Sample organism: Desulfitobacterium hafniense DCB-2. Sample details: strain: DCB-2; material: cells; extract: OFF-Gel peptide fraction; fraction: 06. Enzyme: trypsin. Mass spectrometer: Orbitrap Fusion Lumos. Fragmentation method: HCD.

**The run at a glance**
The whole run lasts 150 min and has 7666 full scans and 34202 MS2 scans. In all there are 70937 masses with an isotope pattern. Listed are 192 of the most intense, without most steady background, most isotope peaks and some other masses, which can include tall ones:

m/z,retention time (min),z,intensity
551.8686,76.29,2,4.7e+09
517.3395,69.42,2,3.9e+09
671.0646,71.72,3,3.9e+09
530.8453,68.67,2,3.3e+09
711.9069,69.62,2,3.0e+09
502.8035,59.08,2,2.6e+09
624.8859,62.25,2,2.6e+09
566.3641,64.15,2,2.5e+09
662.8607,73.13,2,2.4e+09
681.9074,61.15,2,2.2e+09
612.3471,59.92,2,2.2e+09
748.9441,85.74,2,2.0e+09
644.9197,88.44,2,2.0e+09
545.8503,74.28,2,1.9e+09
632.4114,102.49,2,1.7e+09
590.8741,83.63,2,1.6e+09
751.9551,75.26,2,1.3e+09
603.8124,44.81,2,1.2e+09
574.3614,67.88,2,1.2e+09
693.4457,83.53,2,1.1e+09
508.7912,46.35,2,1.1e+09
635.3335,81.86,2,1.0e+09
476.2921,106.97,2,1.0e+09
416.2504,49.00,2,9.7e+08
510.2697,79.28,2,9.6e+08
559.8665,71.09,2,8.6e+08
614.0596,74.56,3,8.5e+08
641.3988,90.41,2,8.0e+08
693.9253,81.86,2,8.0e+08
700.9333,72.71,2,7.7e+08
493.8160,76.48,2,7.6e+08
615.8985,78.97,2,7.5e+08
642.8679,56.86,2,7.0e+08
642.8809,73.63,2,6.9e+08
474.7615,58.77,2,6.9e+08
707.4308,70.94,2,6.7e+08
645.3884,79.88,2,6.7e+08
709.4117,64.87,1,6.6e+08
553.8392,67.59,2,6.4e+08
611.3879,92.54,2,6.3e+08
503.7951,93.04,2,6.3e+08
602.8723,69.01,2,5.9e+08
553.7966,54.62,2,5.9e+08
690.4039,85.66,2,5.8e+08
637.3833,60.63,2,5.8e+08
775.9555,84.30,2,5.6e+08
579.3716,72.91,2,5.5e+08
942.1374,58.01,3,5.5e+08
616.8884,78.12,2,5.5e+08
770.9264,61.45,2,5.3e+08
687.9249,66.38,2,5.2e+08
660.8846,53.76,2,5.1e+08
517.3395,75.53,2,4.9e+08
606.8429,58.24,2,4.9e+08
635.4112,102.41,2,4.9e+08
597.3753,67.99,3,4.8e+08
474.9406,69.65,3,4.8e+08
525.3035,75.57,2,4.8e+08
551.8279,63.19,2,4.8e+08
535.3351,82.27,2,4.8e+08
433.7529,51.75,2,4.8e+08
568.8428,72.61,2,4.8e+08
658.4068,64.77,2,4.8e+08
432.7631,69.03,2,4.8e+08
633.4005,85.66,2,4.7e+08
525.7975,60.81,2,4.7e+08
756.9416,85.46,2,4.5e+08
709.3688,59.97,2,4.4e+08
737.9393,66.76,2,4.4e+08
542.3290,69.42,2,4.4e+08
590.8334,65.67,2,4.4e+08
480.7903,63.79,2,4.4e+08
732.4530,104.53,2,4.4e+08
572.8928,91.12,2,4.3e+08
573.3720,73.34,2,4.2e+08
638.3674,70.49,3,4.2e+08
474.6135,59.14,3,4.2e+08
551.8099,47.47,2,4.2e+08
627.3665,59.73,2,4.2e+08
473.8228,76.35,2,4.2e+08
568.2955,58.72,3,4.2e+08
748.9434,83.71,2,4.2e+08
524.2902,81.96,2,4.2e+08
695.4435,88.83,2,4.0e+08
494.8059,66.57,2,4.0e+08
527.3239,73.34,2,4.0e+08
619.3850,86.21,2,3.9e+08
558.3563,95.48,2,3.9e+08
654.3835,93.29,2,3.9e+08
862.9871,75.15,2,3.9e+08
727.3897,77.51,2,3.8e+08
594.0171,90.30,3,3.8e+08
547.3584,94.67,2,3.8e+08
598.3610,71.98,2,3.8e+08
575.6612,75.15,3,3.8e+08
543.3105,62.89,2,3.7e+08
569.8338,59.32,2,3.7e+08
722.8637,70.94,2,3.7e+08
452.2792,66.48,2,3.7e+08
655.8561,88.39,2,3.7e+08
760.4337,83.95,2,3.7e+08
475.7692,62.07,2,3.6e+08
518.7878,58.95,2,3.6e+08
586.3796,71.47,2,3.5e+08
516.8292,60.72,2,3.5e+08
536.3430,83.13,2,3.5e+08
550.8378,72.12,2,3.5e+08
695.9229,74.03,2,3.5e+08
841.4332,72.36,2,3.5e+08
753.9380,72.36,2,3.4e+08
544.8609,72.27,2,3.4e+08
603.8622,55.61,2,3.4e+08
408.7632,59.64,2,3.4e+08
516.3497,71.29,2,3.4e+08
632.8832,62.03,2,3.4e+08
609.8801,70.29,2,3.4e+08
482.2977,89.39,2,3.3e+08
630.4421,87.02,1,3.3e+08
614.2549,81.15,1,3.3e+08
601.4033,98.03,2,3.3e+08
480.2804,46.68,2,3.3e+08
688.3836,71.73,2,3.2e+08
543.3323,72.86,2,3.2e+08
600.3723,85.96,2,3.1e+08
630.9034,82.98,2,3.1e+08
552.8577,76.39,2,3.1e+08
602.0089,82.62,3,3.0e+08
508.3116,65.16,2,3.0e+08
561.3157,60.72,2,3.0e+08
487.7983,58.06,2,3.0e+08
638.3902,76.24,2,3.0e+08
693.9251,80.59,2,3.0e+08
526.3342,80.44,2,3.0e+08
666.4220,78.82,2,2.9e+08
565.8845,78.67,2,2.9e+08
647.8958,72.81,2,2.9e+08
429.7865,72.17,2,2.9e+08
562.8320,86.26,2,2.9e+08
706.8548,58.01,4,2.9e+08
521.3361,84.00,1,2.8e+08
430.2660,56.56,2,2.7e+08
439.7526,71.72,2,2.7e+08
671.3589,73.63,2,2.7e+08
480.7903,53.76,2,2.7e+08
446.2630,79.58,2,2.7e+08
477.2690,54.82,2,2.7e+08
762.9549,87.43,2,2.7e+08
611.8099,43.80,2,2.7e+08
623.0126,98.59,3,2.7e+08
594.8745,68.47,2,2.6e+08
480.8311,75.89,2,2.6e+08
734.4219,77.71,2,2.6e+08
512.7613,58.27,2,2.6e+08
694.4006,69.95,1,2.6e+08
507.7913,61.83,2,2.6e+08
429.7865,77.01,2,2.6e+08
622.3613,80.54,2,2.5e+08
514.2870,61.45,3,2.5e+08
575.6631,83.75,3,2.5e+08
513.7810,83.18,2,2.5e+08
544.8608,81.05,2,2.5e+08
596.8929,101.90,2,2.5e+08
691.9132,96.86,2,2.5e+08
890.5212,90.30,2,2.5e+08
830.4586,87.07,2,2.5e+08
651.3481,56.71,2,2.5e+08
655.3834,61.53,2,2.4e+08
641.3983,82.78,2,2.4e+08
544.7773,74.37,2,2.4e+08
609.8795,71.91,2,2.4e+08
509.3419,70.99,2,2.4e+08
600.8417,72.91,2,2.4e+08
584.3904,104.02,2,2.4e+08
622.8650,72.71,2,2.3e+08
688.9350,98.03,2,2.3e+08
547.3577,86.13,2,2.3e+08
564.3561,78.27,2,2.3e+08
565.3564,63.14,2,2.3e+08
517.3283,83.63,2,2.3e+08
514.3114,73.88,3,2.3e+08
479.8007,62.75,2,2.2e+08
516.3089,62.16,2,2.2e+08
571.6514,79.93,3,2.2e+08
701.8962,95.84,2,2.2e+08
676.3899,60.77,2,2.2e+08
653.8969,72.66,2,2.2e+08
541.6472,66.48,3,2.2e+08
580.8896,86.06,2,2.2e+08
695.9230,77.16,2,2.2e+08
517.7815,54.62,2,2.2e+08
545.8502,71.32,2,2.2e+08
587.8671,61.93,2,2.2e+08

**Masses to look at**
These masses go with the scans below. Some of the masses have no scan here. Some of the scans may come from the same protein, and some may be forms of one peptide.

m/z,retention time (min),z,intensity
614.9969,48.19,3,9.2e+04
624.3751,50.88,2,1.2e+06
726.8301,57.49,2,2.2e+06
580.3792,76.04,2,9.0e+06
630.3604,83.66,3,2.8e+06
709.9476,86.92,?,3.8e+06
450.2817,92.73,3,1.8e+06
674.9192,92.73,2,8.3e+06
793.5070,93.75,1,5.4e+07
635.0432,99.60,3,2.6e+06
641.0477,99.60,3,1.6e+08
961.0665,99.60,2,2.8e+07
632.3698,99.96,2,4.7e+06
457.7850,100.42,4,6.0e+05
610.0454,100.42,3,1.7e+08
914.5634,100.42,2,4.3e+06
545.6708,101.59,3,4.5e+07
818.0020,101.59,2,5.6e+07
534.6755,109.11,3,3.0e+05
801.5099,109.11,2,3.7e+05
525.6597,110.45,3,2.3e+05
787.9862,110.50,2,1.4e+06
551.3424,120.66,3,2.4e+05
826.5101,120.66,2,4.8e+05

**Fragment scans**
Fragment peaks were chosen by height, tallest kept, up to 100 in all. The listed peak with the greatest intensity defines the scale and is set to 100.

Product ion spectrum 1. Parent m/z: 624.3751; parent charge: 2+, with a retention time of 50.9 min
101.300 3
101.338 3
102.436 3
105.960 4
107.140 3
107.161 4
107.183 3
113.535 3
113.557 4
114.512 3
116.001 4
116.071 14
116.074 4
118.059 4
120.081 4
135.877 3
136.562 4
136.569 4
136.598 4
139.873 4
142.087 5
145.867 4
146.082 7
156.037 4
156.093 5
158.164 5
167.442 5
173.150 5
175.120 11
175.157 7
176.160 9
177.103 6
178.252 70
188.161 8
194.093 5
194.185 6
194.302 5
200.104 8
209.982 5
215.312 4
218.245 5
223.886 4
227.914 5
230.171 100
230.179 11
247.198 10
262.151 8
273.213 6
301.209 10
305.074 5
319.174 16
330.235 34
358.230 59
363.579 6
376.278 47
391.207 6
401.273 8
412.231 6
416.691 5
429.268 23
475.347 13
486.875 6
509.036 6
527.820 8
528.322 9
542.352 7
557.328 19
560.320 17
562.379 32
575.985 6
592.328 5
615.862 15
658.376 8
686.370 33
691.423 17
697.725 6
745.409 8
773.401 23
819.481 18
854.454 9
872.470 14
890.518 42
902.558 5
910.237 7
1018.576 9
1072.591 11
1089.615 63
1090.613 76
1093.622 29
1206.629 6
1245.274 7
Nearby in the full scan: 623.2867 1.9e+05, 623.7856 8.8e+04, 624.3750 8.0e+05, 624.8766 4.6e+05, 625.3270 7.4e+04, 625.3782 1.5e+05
Assignment: (+229.16)-QAQESVK(+229.16) - 99%
From: Small ribosomal subunit protein uS2 (rpsB, B8FRG5)
Fragment annotation:
230.171	whole tag
330.235	a1
358.230	b1
376.278	y1
401.273	a2
429.268	b2
475.347	y2
557.328	b3
562.379	y3
615.862	precursor-NH3²⁺
658.376	a4
686.370	b4
691.423	y4
745.409	a5
773.401	b5
819.481	y5
854.454	b6-H2O
872.470	b6
890.518	y6

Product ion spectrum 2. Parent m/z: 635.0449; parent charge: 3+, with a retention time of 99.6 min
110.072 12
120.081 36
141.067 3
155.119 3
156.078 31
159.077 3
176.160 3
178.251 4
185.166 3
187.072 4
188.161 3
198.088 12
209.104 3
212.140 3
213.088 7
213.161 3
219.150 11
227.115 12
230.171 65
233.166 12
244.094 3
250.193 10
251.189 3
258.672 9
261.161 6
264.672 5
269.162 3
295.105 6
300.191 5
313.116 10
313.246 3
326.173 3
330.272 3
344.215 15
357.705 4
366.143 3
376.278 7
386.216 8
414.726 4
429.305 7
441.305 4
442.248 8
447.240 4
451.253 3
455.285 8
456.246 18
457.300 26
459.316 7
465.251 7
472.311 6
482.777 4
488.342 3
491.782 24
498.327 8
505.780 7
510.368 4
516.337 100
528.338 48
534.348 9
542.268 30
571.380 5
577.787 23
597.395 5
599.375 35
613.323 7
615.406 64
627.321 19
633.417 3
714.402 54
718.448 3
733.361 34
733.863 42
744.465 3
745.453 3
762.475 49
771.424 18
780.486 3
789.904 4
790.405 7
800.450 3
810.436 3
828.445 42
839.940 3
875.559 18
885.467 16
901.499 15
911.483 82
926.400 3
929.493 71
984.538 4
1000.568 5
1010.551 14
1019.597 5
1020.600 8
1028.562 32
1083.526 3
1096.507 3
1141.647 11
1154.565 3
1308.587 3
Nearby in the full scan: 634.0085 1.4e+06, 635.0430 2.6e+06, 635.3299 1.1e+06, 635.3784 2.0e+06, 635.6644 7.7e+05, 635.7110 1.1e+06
Assignment: unknown

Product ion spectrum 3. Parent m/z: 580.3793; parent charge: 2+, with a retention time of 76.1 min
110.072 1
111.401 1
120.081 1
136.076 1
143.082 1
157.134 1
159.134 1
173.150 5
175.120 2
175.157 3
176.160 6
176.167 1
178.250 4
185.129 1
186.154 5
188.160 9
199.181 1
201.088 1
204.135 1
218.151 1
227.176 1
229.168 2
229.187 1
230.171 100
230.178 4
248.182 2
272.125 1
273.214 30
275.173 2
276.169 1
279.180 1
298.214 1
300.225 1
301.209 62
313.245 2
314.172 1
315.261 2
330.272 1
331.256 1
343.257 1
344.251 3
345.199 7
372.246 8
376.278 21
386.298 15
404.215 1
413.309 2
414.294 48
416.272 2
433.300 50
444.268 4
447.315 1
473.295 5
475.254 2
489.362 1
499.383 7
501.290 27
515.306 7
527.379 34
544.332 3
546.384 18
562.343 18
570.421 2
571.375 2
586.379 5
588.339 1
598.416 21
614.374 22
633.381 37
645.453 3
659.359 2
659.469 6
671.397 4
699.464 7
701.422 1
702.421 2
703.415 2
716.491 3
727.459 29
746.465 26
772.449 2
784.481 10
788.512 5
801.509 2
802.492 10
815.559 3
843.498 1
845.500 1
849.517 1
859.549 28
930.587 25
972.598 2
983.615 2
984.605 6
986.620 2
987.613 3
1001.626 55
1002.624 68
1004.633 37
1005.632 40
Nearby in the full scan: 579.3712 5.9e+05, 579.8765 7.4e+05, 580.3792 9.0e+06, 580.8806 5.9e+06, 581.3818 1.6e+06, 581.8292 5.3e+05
Assignment: (+229.16)-ALLAEGK(+229.16) - 98%
From: DNA mismatch repair protein MutS (mutS, Q24X61)
Fragment annotation:
157.134	internal LA-CO
185.129	internal LA
199.181	internal LL-CO
201.088	internal AE
227.176	internal LL
230.171	whole tag
273.214	a1
298.214	internal LLA
301.209	b1
314.172	internal LAE
376.278	y1
386.298	a2
414.294	b2
416.272	y2-NH3
433.300	y2
499.383	a3
527.379	b3
544.332	y3-H2O
562.343	y3
570.421	a4
571.375	precursor-H2O²⁺
598.416	b4
633.381	y4
699.464	a5
727.459	b5
746.465	y5
784.481	b6
859.549	y6

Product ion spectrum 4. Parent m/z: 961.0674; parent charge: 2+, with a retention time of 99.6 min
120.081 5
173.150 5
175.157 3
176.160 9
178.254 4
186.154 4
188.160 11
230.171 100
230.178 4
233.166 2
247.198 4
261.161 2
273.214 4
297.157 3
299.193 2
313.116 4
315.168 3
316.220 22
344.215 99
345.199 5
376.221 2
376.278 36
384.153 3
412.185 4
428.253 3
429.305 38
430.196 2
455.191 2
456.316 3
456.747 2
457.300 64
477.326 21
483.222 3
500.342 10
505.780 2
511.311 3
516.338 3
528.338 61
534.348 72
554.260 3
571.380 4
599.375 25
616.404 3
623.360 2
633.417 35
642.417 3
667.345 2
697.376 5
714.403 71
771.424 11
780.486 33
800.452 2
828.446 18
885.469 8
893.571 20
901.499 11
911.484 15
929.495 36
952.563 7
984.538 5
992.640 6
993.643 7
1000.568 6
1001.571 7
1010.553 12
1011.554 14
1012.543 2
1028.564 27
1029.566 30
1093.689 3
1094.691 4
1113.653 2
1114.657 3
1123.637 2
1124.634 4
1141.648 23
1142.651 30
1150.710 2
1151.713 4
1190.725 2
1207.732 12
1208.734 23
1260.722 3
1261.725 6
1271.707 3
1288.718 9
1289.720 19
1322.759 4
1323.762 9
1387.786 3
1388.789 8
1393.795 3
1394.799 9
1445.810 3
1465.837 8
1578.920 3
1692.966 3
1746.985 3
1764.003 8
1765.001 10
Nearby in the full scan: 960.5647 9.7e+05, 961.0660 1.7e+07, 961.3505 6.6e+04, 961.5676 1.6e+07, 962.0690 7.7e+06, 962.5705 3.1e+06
Assignment: (+229.16)-NLAADGGTVLFVGTK(+229.16) - 99%
From: Small ribosomal subunit protein uS2 (rpsB, B8FRG5)
Fragment annotation:
120.081	immonium F
230.171	whole tag
233.166	internal LF-CO
261.161	internal LF
315.168	internal GGTV
316.220	a1
344.215	b1
376.278	y1
429.305	a2
457.300	b2
477.326	y2
500.342	a3
511.311	b3-NH3
516.338	y3-H2O
528.338	b3
534.348	y3
571.380	a4
599.375	b4
633.417	y4
697.376	b5-NH3
714.403	b5
771.424	b6
780.486	y5
800.452	a7
828.446	b7
893.571	y6
901.499	a8
911.484	b8-H2O
929.495	b8
952.563	precursor-NH3²⁺
992.640	y7
1000.568	a9
1001.571	a9 M+1
1010.553	b9-H2O
1011.554	b9-H2O M+1
1028.564	b9
1029.566	b9 M+1
1093.689	y8
1094.691	y8 M+1
1113.653	a10
1114.657	a10 M+1
1123.637	b10-H2O
1141.648	b10
1142.651	b10 M+1
1150.710	y9
1207.732	y10
1260.722	a11
1288.718	b11
1322.759	y11
1387.786	b12
1393.795	y12

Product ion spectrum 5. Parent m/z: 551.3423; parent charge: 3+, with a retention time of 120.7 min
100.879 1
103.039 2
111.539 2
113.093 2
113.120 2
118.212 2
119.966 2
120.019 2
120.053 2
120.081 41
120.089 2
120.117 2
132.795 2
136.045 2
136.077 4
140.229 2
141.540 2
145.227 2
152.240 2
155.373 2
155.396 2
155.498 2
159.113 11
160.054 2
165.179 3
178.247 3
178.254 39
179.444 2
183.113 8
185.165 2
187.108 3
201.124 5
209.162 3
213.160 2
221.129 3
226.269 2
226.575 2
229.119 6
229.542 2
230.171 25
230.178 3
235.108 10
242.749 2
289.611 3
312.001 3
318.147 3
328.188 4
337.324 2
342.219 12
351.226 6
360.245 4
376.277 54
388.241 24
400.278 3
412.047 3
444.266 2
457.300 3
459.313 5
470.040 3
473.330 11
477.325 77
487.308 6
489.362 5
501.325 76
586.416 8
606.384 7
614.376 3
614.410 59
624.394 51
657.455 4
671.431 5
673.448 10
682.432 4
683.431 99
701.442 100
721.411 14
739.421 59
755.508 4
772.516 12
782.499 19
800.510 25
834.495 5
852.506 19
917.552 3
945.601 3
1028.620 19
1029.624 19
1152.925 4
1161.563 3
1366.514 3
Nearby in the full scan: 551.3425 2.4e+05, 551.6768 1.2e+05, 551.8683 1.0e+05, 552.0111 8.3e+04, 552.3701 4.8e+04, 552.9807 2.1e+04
Assignment: (+229.16)-GTLLSVLDFTK(+229.16) - 99%
From: DNA mismatch repair protein MutS (mutS, Q24X61)
Fragment annotation:
120.081	immonium F
159.113	internal SV-CO
183.113	internal LS-H2O
185.165	internal VL-CO
187.108	internal SV
201.124	internal LS
213.160	internal VL
229.119	internal LD
230.171	whole tag
328.188	internal VLD
360.245	a2
376.277	y1
388.241	b2
459.313	y2-H2O
473.330	a3
477.325	y2
501.325	b3
586.416	a4
606.384	y3-H2O
614.410	b4
624.394	y3
673.448	a5
683.431	b5-H2O
701.442	b5
721.411	y4-H2O
739.421	y4
772.516	a6
782.499	b6-H2O
800.510	b6
834.495	y5-H2O
852.506	y5
1028.620	b8
1029.624	b8 M+1

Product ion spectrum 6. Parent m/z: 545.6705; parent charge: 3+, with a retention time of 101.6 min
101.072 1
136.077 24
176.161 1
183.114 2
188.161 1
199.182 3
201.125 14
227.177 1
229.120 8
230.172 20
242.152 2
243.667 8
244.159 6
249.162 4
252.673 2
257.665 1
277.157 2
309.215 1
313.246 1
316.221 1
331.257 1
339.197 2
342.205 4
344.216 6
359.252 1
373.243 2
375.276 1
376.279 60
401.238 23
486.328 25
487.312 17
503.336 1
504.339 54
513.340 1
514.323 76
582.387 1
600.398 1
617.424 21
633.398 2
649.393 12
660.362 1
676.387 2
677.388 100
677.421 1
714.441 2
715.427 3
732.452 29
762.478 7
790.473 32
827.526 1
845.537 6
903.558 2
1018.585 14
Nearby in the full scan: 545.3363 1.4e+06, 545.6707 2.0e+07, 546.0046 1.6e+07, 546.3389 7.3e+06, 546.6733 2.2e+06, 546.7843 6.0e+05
Assignment: (+229.16)-NGIYIIDLQK(+229.16) - 99%
From: Small ribosomal subunit protein uS2 (rpsB, B8FRG5)
Fragment annotation:
101.072	immonium Q
136.077	immonium Y
199.182	internal II-CO
201.125	internal ID-CO
227.177	internal II
229.120	internal ID
230.172	whole tag
242.152	internal LQ
244.159	y2-NH3²⁺
249.162	internal IY-CO
252.673	y2²⁺
277.157	internal IY
309.215	y3²⁺
316.221	a1
342.205	internal IID
344.216	b1
359.252	y1-NH3
373.243	a2
376.279	y1
401.238	b2
486.328	a3
487.312	y2-NH3
504.339	y2
514.323	b3
600.398	y3-NH3
617.424	y3
649.393	a4
660.362	b4-NH3
677.388	b4
714.441	y4-H2O
715.427	y4-NH3
732.452	y4
762.478	a5
790.473	b5
827.526	y5-H2O
845.537	y5
903.558	b6
1018.585	b7

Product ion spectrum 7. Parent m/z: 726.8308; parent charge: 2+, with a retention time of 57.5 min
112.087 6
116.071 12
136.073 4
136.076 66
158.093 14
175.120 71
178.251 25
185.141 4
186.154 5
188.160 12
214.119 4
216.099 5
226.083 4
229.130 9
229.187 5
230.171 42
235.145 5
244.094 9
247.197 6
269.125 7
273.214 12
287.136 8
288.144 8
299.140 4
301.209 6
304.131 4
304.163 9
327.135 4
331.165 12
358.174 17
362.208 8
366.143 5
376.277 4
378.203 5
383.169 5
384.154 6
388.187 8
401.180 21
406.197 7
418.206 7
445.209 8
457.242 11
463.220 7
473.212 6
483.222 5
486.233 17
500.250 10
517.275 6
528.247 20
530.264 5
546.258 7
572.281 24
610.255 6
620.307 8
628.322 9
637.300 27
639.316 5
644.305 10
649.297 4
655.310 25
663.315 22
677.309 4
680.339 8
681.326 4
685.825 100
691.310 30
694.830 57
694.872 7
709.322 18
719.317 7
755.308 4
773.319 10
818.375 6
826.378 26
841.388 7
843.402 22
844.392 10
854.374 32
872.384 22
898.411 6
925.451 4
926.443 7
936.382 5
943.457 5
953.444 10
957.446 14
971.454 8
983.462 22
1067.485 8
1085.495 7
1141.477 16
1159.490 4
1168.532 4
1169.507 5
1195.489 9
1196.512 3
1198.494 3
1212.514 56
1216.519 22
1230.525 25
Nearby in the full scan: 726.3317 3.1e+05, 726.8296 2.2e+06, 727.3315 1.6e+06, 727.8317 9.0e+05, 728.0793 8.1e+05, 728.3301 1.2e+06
Assignment: (+229.16)-C(+57.02)GM(+31.99)YYVNER - 90%
From: Small ribosomal subunit protein uS2 (rpsB, B8FRG5)
Fragment annotation:
112.087	immonium R-NH3
136.076	immonium Y
158.093	y1-NH3
175.120	y1
230.171	whole tag
287.136	y2-NH3
304.163	y2
362.208	a1
401.180	y3-NH3
418.206	y3
500.250	y4-NH3
517.275	y4
610.255	b3
663.315	y5-NH3
680.339	y5
755.308	b4-H2O
773.319	b4
826.378	y6-NH3
843.402	y6
936.382	b5

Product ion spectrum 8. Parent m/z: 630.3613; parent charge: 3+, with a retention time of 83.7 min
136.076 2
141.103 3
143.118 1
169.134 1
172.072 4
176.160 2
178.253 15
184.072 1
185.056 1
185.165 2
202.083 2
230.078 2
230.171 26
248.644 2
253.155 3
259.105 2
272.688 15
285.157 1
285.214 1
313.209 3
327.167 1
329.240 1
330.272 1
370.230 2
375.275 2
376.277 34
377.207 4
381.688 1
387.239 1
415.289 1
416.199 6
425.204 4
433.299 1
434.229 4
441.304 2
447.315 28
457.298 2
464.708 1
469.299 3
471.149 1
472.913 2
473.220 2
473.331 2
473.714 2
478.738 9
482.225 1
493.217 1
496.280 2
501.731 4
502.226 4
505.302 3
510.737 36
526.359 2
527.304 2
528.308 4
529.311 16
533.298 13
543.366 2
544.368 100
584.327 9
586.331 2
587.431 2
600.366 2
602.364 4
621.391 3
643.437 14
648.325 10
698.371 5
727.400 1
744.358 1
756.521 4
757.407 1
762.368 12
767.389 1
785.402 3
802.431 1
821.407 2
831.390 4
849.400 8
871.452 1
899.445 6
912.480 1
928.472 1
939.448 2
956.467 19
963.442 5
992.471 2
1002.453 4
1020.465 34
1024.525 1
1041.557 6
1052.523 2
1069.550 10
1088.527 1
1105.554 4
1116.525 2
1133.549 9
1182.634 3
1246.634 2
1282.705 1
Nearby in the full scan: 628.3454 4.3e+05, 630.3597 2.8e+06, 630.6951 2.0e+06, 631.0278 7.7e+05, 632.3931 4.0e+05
Assignment: (+229.16)-M(+15.99)GVDNSNGLLVPAK(+229.16) - 99%
From: Uncharacterized protein (Dhaf_2078, B8FRX7)
Fragment annotation:
172.072	internal NG
184.072	internal NS-H2O
202.083	internal NS
230.078	internal DN
230.171	whole tag
259.105	internal SNG
272.688	y3²⁺
285.157	internal NGL
370.230	b2-CH4SO
376.277	y1
377.207	b1
434.229	b2
447.315	y2
469.299	b3-CH4SO
505.302	a3
526.359	y3-H2O
533.298	b3
544.368	y3
584.327	b4-CH4SO
643.437	y4
648.325	b4
698.371	b5-CH4SO
744.358	b5-H2O
756.521	y5
762.368	b5
785.402	b6-CH4SO
821.407	a6
831.390	b6-H2O
849.400	b6
899.445	b7-CH4SO
956.467	b8-CH4SO
963.442	b7
992.471	a8
1002.453	b8-H2O
1020.465	b8
1069.550	b9-CH4SO
1105.554	a9
1116.525	b9-NH3
1133.549	b9
1182.634	b10-CH4SO
1246.634	b10

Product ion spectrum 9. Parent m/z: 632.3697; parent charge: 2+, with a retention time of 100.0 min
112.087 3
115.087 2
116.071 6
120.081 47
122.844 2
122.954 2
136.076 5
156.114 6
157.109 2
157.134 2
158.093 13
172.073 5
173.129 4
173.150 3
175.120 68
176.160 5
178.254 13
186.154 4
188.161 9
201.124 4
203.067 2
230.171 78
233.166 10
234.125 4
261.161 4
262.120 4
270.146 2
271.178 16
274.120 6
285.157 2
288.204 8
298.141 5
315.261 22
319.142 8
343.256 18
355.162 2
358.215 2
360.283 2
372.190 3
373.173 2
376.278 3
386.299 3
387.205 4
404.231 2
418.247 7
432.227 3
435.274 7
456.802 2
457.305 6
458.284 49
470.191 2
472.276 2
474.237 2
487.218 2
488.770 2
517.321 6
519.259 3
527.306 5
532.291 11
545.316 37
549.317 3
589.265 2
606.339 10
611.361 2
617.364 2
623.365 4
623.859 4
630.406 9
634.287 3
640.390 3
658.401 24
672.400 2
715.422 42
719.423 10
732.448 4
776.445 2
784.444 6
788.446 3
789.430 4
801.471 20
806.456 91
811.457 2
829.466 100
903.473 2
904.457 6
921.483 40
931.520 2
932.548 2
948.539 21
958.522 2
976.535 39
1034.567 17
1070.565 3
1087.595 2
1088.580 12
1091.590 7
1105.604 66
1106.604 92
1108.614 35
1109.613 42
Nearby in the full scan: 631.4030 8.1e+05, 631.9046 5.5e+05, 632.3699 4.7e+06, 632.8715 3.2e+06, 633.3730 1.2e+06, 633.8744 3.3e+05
Assignment: (+229.16)-IDSLGNFIR - 99%
From: Beta-lactamase domain protein (Dhaf_1013, B8FYI6)
Fragment annotation:
112.087	immonium R-NH3
120.081	immonium F
157.109	y1-H2O
158.093	y1-NH3
172.073	internal GN
173.129	internal SL-CO
175.120	y1
201.124	internal SL
203.067	internal DS
230.171	whole tag
233.166	internal FI-CO
234.125	internal NF-CO
261.161	internal FI
262.120	internal NF
271.178	y2-NH3
285.157	internal LGN
288.204	y2
315.261	a1
319.142	internal GNF
343.256	b1
372.190	internal SLGN
373.173	internal DSLG
418.247	y3-NH3
432.227	internal LGNF
435.274	y3
458.284	b2
517.321	a3
527.306	b3-H2O
532.291	y4-NH3
545.316	b3
549.317	y4
606.339	y5
623.365	precursor-H2O²⁺
623.859	precursor-NH3²⁺
630.406	a4
640.390	b4-H2O
658.401	b4
715.422	b5
719.423	y6
788.446	y7-H2O
789.430	y7-NH3
801.471	a6
806.456	y7
811.457	b6-H2O
829.466	b6
903.473	y8-H2O
904.457	y8-NH3
921.483	y8
948.539	a7
958.522	b7-H2O
976.535	b7

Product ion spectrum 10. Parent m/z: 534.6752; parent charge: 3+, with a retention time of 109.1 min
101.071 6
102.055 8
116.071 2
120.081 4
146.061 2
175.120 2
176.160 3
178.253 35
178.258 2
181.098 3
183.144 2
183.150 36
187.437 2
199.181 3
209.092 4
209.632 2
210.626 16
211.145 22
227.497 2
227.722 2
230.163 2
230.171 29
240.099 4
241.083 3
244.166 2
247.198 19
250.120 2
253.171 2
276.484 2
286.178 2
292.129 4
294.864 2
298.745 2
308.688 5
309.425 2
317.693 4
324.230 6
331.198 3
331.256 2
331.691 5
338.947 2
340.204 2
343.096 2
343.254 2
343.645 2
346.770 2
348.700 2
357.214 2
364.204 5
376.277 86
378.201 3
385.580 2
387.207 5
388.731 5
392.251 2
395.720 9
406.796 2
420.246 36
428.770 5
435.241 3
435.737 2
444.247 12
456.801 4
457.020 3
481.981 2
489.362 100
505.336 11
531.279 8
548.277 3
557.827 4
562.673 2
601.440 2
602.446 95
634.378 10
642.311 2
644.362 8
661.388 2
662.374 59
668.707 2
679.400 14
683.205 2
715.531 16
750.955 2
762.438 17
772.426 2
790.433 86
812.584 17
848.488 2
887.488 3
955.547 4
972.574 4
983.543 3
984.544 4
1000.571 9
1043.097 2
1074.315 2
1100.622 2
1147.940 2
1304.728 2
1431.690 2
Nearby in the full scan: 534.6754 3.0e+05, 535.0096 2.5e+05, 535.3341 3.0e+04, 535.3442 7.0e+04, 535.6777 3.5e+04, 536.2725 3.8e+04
Assignment: (+229.16)-W(+3.99)IEQPLLLK(+229.16) - 90%
From: DNA mismatch repair protein MutS (mutS, Q24X61)
Fragment annotation:
101.071	immonium Q
102.055	immonium E
183.150	internal PL-CO
211.145	internal PL
230.171	whole tag
324.230	internal PLL
376.277	y1
392.251	a1
406.796	y5²⁺
420.246	b1
489.362	y2
505.336	a2
602.446	y3
634.378	a3
644.362	b3-H2O
662.374	b3
715.531	y4
762.438	a4
772.426	b4-H2O
790.433	b4
812.584	y5
887.488	b5
972.574	a6
983.543	b6-NH3
1000.571	b6

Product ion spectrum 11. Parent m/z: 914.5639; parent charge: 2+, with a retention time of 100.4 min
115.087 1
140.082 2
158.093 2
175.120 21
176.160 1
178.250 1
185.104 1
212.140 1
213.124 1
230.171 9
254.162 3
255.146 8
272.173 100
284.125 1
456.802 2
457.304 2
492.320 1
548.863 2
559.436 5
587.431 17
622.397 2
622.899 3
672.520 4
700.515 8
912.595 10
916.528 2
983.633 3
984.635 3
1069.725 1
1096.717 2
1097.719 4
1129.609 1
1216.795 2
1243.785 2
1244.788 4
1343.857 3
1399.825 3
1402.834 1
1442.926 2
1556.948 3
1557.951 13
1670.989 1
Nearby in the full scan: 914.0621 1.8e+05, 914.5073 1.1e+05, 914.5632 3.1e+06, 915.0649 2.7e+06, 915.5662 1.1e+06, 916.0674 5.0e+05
Assignment: (+229.16)-K(+229.16)LPDALFVVDPR - 99%
From: Small ribosomal subunit protein uS2 (rpsB, B8FRG5)
Fragment annotation:
158.093	y1-NH3
175.120	y1
230.171	whole tag
254.162	y2-H2O
255.146	y2-NH3
272.173	y2
284.125	internal PDA
548.863	b6²⁺
559.436	a1
587.431	b1
622.397	b7²⁺
672.520	a2
700.515	b2
912.595	b4
916.528	y8
983.633	b5
984.635	b5 M+1
1096.717	b6
1243.785	b7
1556.948	b10

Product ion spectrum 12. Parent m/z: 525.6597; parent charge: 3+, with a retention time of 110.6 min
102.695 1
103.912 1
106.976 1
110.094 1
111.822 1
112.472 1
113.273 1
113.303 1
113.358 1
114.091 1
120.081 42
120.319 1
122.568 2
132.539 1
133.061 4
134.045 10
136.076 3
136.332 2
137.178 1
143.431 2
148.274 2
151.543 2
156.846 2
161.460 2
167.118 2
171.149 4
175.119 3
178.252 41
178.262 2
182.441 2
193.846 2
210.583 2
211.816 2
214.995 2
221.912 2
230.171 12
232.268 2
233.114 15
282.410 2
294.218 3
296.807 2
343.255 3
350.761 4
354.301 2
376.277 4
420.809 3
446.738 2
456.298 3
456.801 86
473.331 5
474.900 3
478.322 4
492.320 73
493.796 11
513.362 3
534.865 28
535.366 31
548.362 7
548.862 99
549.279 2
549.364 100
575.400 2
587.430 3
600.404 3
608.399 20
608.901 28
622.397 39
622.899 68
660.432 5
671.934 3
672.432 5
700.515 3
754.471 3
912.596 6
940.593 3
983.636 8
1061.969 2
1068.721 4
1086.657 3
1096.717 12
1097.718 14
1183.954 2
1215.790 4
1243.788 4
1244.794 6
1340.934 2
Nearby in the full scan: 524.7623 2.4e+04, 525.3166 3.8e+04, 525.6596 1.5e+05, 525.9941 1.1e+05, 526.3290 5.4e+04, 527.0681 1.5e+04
Against scan 11, this peptide measures about 253.16 Da lighter. The peaks in common include scan 11's b1, b2, b4, b5, b6, b6²⁺, b7 and b7²⁺.
Assignment: (+229.16)-K(+229.16)LPDALFVVD - 99%
From: Small ribosomal subunit protein uS2 (rpsB, B8FRG5)
Fragment annotation:
120.081	immonium F
134.045	y1
230.171	whole tag
233.114	y2
294.218	b1²⁺
350.761	b2²⁺
456.801	b4²⁺
492.320	b5²⁺
548.862	b6²⁺
549.364	b6²⁺ M+1
587.430	b1
622.397	b7²⁺
671.934	b8²⁺
700.515	b2
912.596	b4
983.636	b5
1068.721	a6
1096.717	b6
1097.718	b6 M+1
1215.790	a7
1243.788	b7

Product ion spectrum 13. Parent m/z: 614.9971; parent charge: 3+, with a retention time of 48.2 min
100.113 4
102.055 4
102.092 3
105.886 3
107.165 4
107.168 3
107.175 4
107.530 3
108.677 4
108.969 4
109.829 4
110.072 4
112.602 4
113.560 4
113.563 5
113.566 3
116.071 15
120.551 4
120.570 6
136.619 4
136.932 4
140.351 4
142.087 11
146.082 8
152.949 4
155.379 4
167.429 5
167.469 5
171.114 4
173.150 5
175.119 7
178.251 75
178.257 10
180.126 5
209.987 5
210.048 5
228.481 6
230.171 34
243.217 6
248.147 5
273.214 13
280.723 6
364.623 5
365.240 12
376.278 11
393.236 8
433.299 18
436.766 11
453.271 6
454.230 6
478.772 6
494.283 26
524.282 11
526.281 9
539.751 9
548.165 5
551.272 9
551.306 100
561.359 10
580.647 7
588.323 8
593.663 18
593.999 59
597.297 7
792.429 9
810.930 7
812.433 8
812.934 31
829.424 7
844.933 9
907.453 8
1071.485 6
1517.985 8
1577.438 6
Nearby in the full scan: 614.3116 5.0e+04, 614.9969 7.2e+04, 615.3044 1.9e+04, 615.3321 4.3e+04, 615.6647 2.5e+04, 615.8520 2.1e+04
Assignment: (+229.16)-K(+229.16)M(+15.99)SDDAC(+57.02)QGK(+229.16) - 55%
From: Radical SAM domain protein (Dhaf_1926, B8FR51), if the peptide is right
Fragment annotation:
180.126	y1-NH3²⁺
230.171	whole tag
376.278	y1
433.299	y2
454.230	y6²⁺
526.281	b5²⁺
561.359	y3
593.663	precursor-CH4SO³⁺
792.429	y5
907.453	y6

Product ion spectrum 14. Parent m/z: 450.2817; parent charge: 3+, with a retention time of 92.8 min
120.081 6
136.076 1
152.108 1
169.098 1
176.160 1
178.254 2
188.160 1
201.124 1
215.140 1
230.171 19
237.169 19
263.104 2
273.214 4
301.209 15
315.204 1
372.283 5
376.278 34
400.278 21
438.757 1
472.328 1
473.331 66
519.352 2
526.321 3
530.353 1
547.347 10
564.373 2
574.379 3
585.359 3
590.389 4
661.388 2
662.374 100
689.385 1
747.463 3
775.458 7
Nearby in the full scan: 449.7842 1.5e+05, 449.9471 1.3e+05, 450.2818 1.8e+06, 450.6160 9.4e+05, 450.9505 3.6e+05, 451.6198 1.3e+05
Assignment: (+229.16)-AVFDITPK(+229.16) - 99%
From: Beta-lactamase domain protein (Dhaf_1013, B8FYI6)
Fragment annotation:
120.081	immonium F
215.140	internal IT
230.171	whole tag
237.169	y2²⁺
263.104	internal FD
273.214	a1
301.209	b1
372.283	a2
376.278	y1
400.278	b2
473.331	y2
519.352	a3
547.347	b3
574.379	y3
662.374	b4
747.463	a5
775.458	b5

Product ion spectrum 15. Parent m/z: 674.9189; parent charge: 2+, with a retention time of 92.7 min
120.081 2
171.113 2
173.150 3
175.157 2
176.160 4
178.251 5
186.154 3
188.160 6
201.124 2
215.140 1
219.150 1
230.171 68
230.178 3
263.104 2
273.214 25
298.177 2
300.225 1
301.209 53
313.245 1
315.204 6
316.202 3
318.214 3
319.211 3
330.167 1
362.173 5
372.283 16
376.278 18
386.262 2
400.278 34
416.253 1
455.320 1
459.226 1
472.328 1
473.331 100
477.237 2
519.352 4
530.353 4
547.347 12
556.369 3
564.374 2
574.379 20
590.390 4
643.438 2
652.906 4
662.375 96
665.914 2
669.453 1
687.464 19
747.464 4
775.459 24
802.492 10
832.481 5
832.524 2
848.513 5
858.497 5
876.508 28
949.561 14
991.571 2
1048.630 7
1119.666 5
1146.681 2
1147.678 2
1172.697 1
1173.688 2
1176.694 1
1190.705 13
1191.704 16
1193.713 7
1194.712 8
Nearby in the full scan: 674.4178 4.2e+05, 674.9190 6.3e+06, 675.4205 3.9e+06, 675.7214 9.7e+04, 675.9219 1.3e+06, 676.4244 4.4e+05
The same neutral mass as scan 14, at another charge and at about the same time. The peaks in common include scan 14's b1, b2, b3, b4, b5, y1, y2 and y3.
Assignment: (+229.16)-AVFDITPK(+229.16) - 99%
From: Beta-lactamase domain protein (Dhaf_1013, B8FYI6)
Fragment annotation:
120.081	immonium F
215.140	internal IT
230.171	whole tag
263.104	internal FD
273.214	a1
301.209	b1
330.167	internal DIT
362.173	internal VFD
372.283	a2
376.278	y1
400.278	b2
455.320	y2-H2O
473.331	y2
477.237	internal FDIT
519.352	a3
547.347	b3
556.369	y3-H2O
574.379	y3
662.375	b4
665.914	precursor-H2O²⁺
669.453	y4-H2O
687.464	y4
747.464	a5
775.459	b5
802.492	y5
848.513	a6
858.497	b6-H2O
876.508	b6
949.561	y6
1048.630	y7

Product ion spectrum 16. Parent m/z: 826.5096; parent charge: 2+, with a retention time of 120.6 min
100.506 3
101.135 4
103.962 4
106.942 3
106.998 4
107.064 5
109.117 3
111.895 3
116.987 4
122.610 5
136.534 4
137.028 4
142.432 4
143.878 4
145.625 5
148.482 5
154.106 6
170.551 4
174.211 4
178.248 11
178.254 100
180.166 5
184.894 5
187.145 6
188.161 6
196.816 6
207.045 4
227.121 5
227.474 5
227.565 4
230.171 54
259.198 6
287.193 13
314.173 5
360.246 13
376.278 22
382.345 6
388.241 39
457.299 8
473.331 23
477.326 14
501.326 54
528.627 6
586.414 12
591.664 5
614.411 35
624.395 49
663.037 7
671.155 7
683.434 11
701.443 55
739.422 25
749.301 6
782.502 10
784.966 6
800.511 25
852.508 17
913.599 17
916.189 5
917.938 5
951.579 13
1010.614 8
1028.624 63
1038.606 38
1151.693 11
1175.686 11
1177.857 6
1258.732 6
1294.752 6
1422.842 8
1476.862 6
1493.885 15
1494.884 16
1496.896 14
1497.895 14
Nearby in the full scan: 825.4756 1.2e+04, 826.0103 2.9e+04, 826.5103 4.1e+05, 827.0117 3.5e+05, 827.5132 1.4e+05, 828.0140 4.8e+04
The same neutral mass as scan 5, in a different charge state and at about the same time. The peaks in common include that scan's b5, b6, b8, y1, y2, y3, y4 and y5.
Assignment: (+229.16)-GTLLSVLDFTK(+229.16) - 99%
From: DNA mismatch repair protein MutS (mutS, Q24X61)
Fragment annotation:
230.171	whole tag
259.198	a1
287.193	b1
360.246	a2
376.278	y1
388.241	b2
473.331	a3
477.326	y2
501.326	b3
586.414	a4
614.411	b4
624.395	y3
683.434	b5-H2O
701.443	b5
739.422	y4
782.502	b6-H2O
800.511	b6
852.508	y5
913.599	b7
951.579	y6
1010.614	b8-H2O
1028.624	b8
1038.606	y7
1151.693	y8
1175.686	b9
1258.732	b10-H2O

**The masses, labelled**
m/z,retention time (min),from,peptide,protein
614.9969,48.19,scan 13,(+229.16)-K(+229.16)M(+15.99)SDDAC(+57.02)QGK(+229.16) (uncertain),"Radical SAM domain protein (B8FR51), if the peptide is right"
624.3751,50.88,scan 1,(+229.16)-QAQESVK(+229.16),rpsB
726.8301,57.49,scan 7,(+229.16)-C(+57.02)GM(+31.99)YYVNER,rpsB
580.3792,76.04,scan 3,(+229.16)-ALLAEGK(+229.16),mutS
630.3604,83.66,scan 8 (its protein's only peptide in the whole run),(+229.16)-M(+15.99)GVDNSNGLLVPAK(+229.16),Uncharacterized protein (B8FRX7) (rests on one peptide)
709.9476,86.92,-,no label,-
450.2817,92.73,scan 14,(+229.16)-AVFDITPK(+229.16),Beta-lactamase domain protein (B8FYI6)
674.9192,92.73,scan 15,(+229.16)-AVFDITPK(+229.16),Beta-lactamase domain protein (B8FYI6)
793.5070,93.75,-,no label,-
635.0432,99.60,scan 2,no label,-
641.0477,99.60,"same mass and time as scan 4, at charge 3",(+229.16)-NLAADGGTVLFVGTK(+229.16),rpsB
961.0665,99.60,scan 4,(+229.16)-NLAADGGTVLFVGTK(+229.16),rpsB
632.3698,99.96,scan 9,(+229.16)-IDSLGNFIR,Beta-lactamase domain protein (B8FYI6)
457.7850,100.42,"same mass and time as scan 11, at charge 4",(+229.16)-K(+229.16)LPDALFVVDPR,rpsB
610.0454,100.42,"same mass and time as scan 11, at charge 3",(+229.16)-K(+229.16)LPDALFVVDPR,rpsB
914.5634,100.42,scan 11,(+229.16)-K(+229.16)LPDALFVVDPR,rpsB
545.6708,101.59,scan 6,(+229.16)-NGIYIIDLQK(+229.16),rpsB
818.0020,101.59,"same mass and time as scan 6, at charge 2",(+229.16)-NGIYIIDLQK(+229.16),rpsB
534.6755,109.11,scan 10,(+229.16)-W(+3.99)IEQPLLLK(+229.16),mutS
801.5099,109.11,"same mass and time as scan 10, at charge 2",(+229.16)-W(+3.99)IEQPLLLK(+229.16),mutS
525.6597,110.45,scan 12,(+229.16)-K(+229.16)LPDALFVVD,rpsB
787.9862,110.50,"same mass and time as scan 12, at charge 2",(+229.16)-K(+229.16)LPDALFVVD,rpsB
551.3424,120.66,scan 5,(+229.16)-GTLLSVLDFTK(+229.16),mutS
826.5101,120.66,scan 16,(+229.16)-GTLLSVLDFTK(+229.16),mutS

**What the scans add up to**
- Scans 1, 4, 6, 7, 11 and 12: 6 peptides of Small ribosomal subunit protein uS2 (rpsB, B8FRG5). These scans cover residues 36-45, 59-73, 75-81, 87-95 and 156-167 of its 244 residues.
- Scans 3, 5, 10 and 16: 3 peptides of DNA mismatch repair protein MutS (mutS, Q24X61). These scans cover residues 284-294, 305-313 and 378-384 of its 862 residues.
- Scans 9, 14 and 15: 2 peptides of Beta-lactamase domain protein (Dhaf_1013, B8FYI6). These scans cover residues 130-137 and 202-210 of its 322 residues.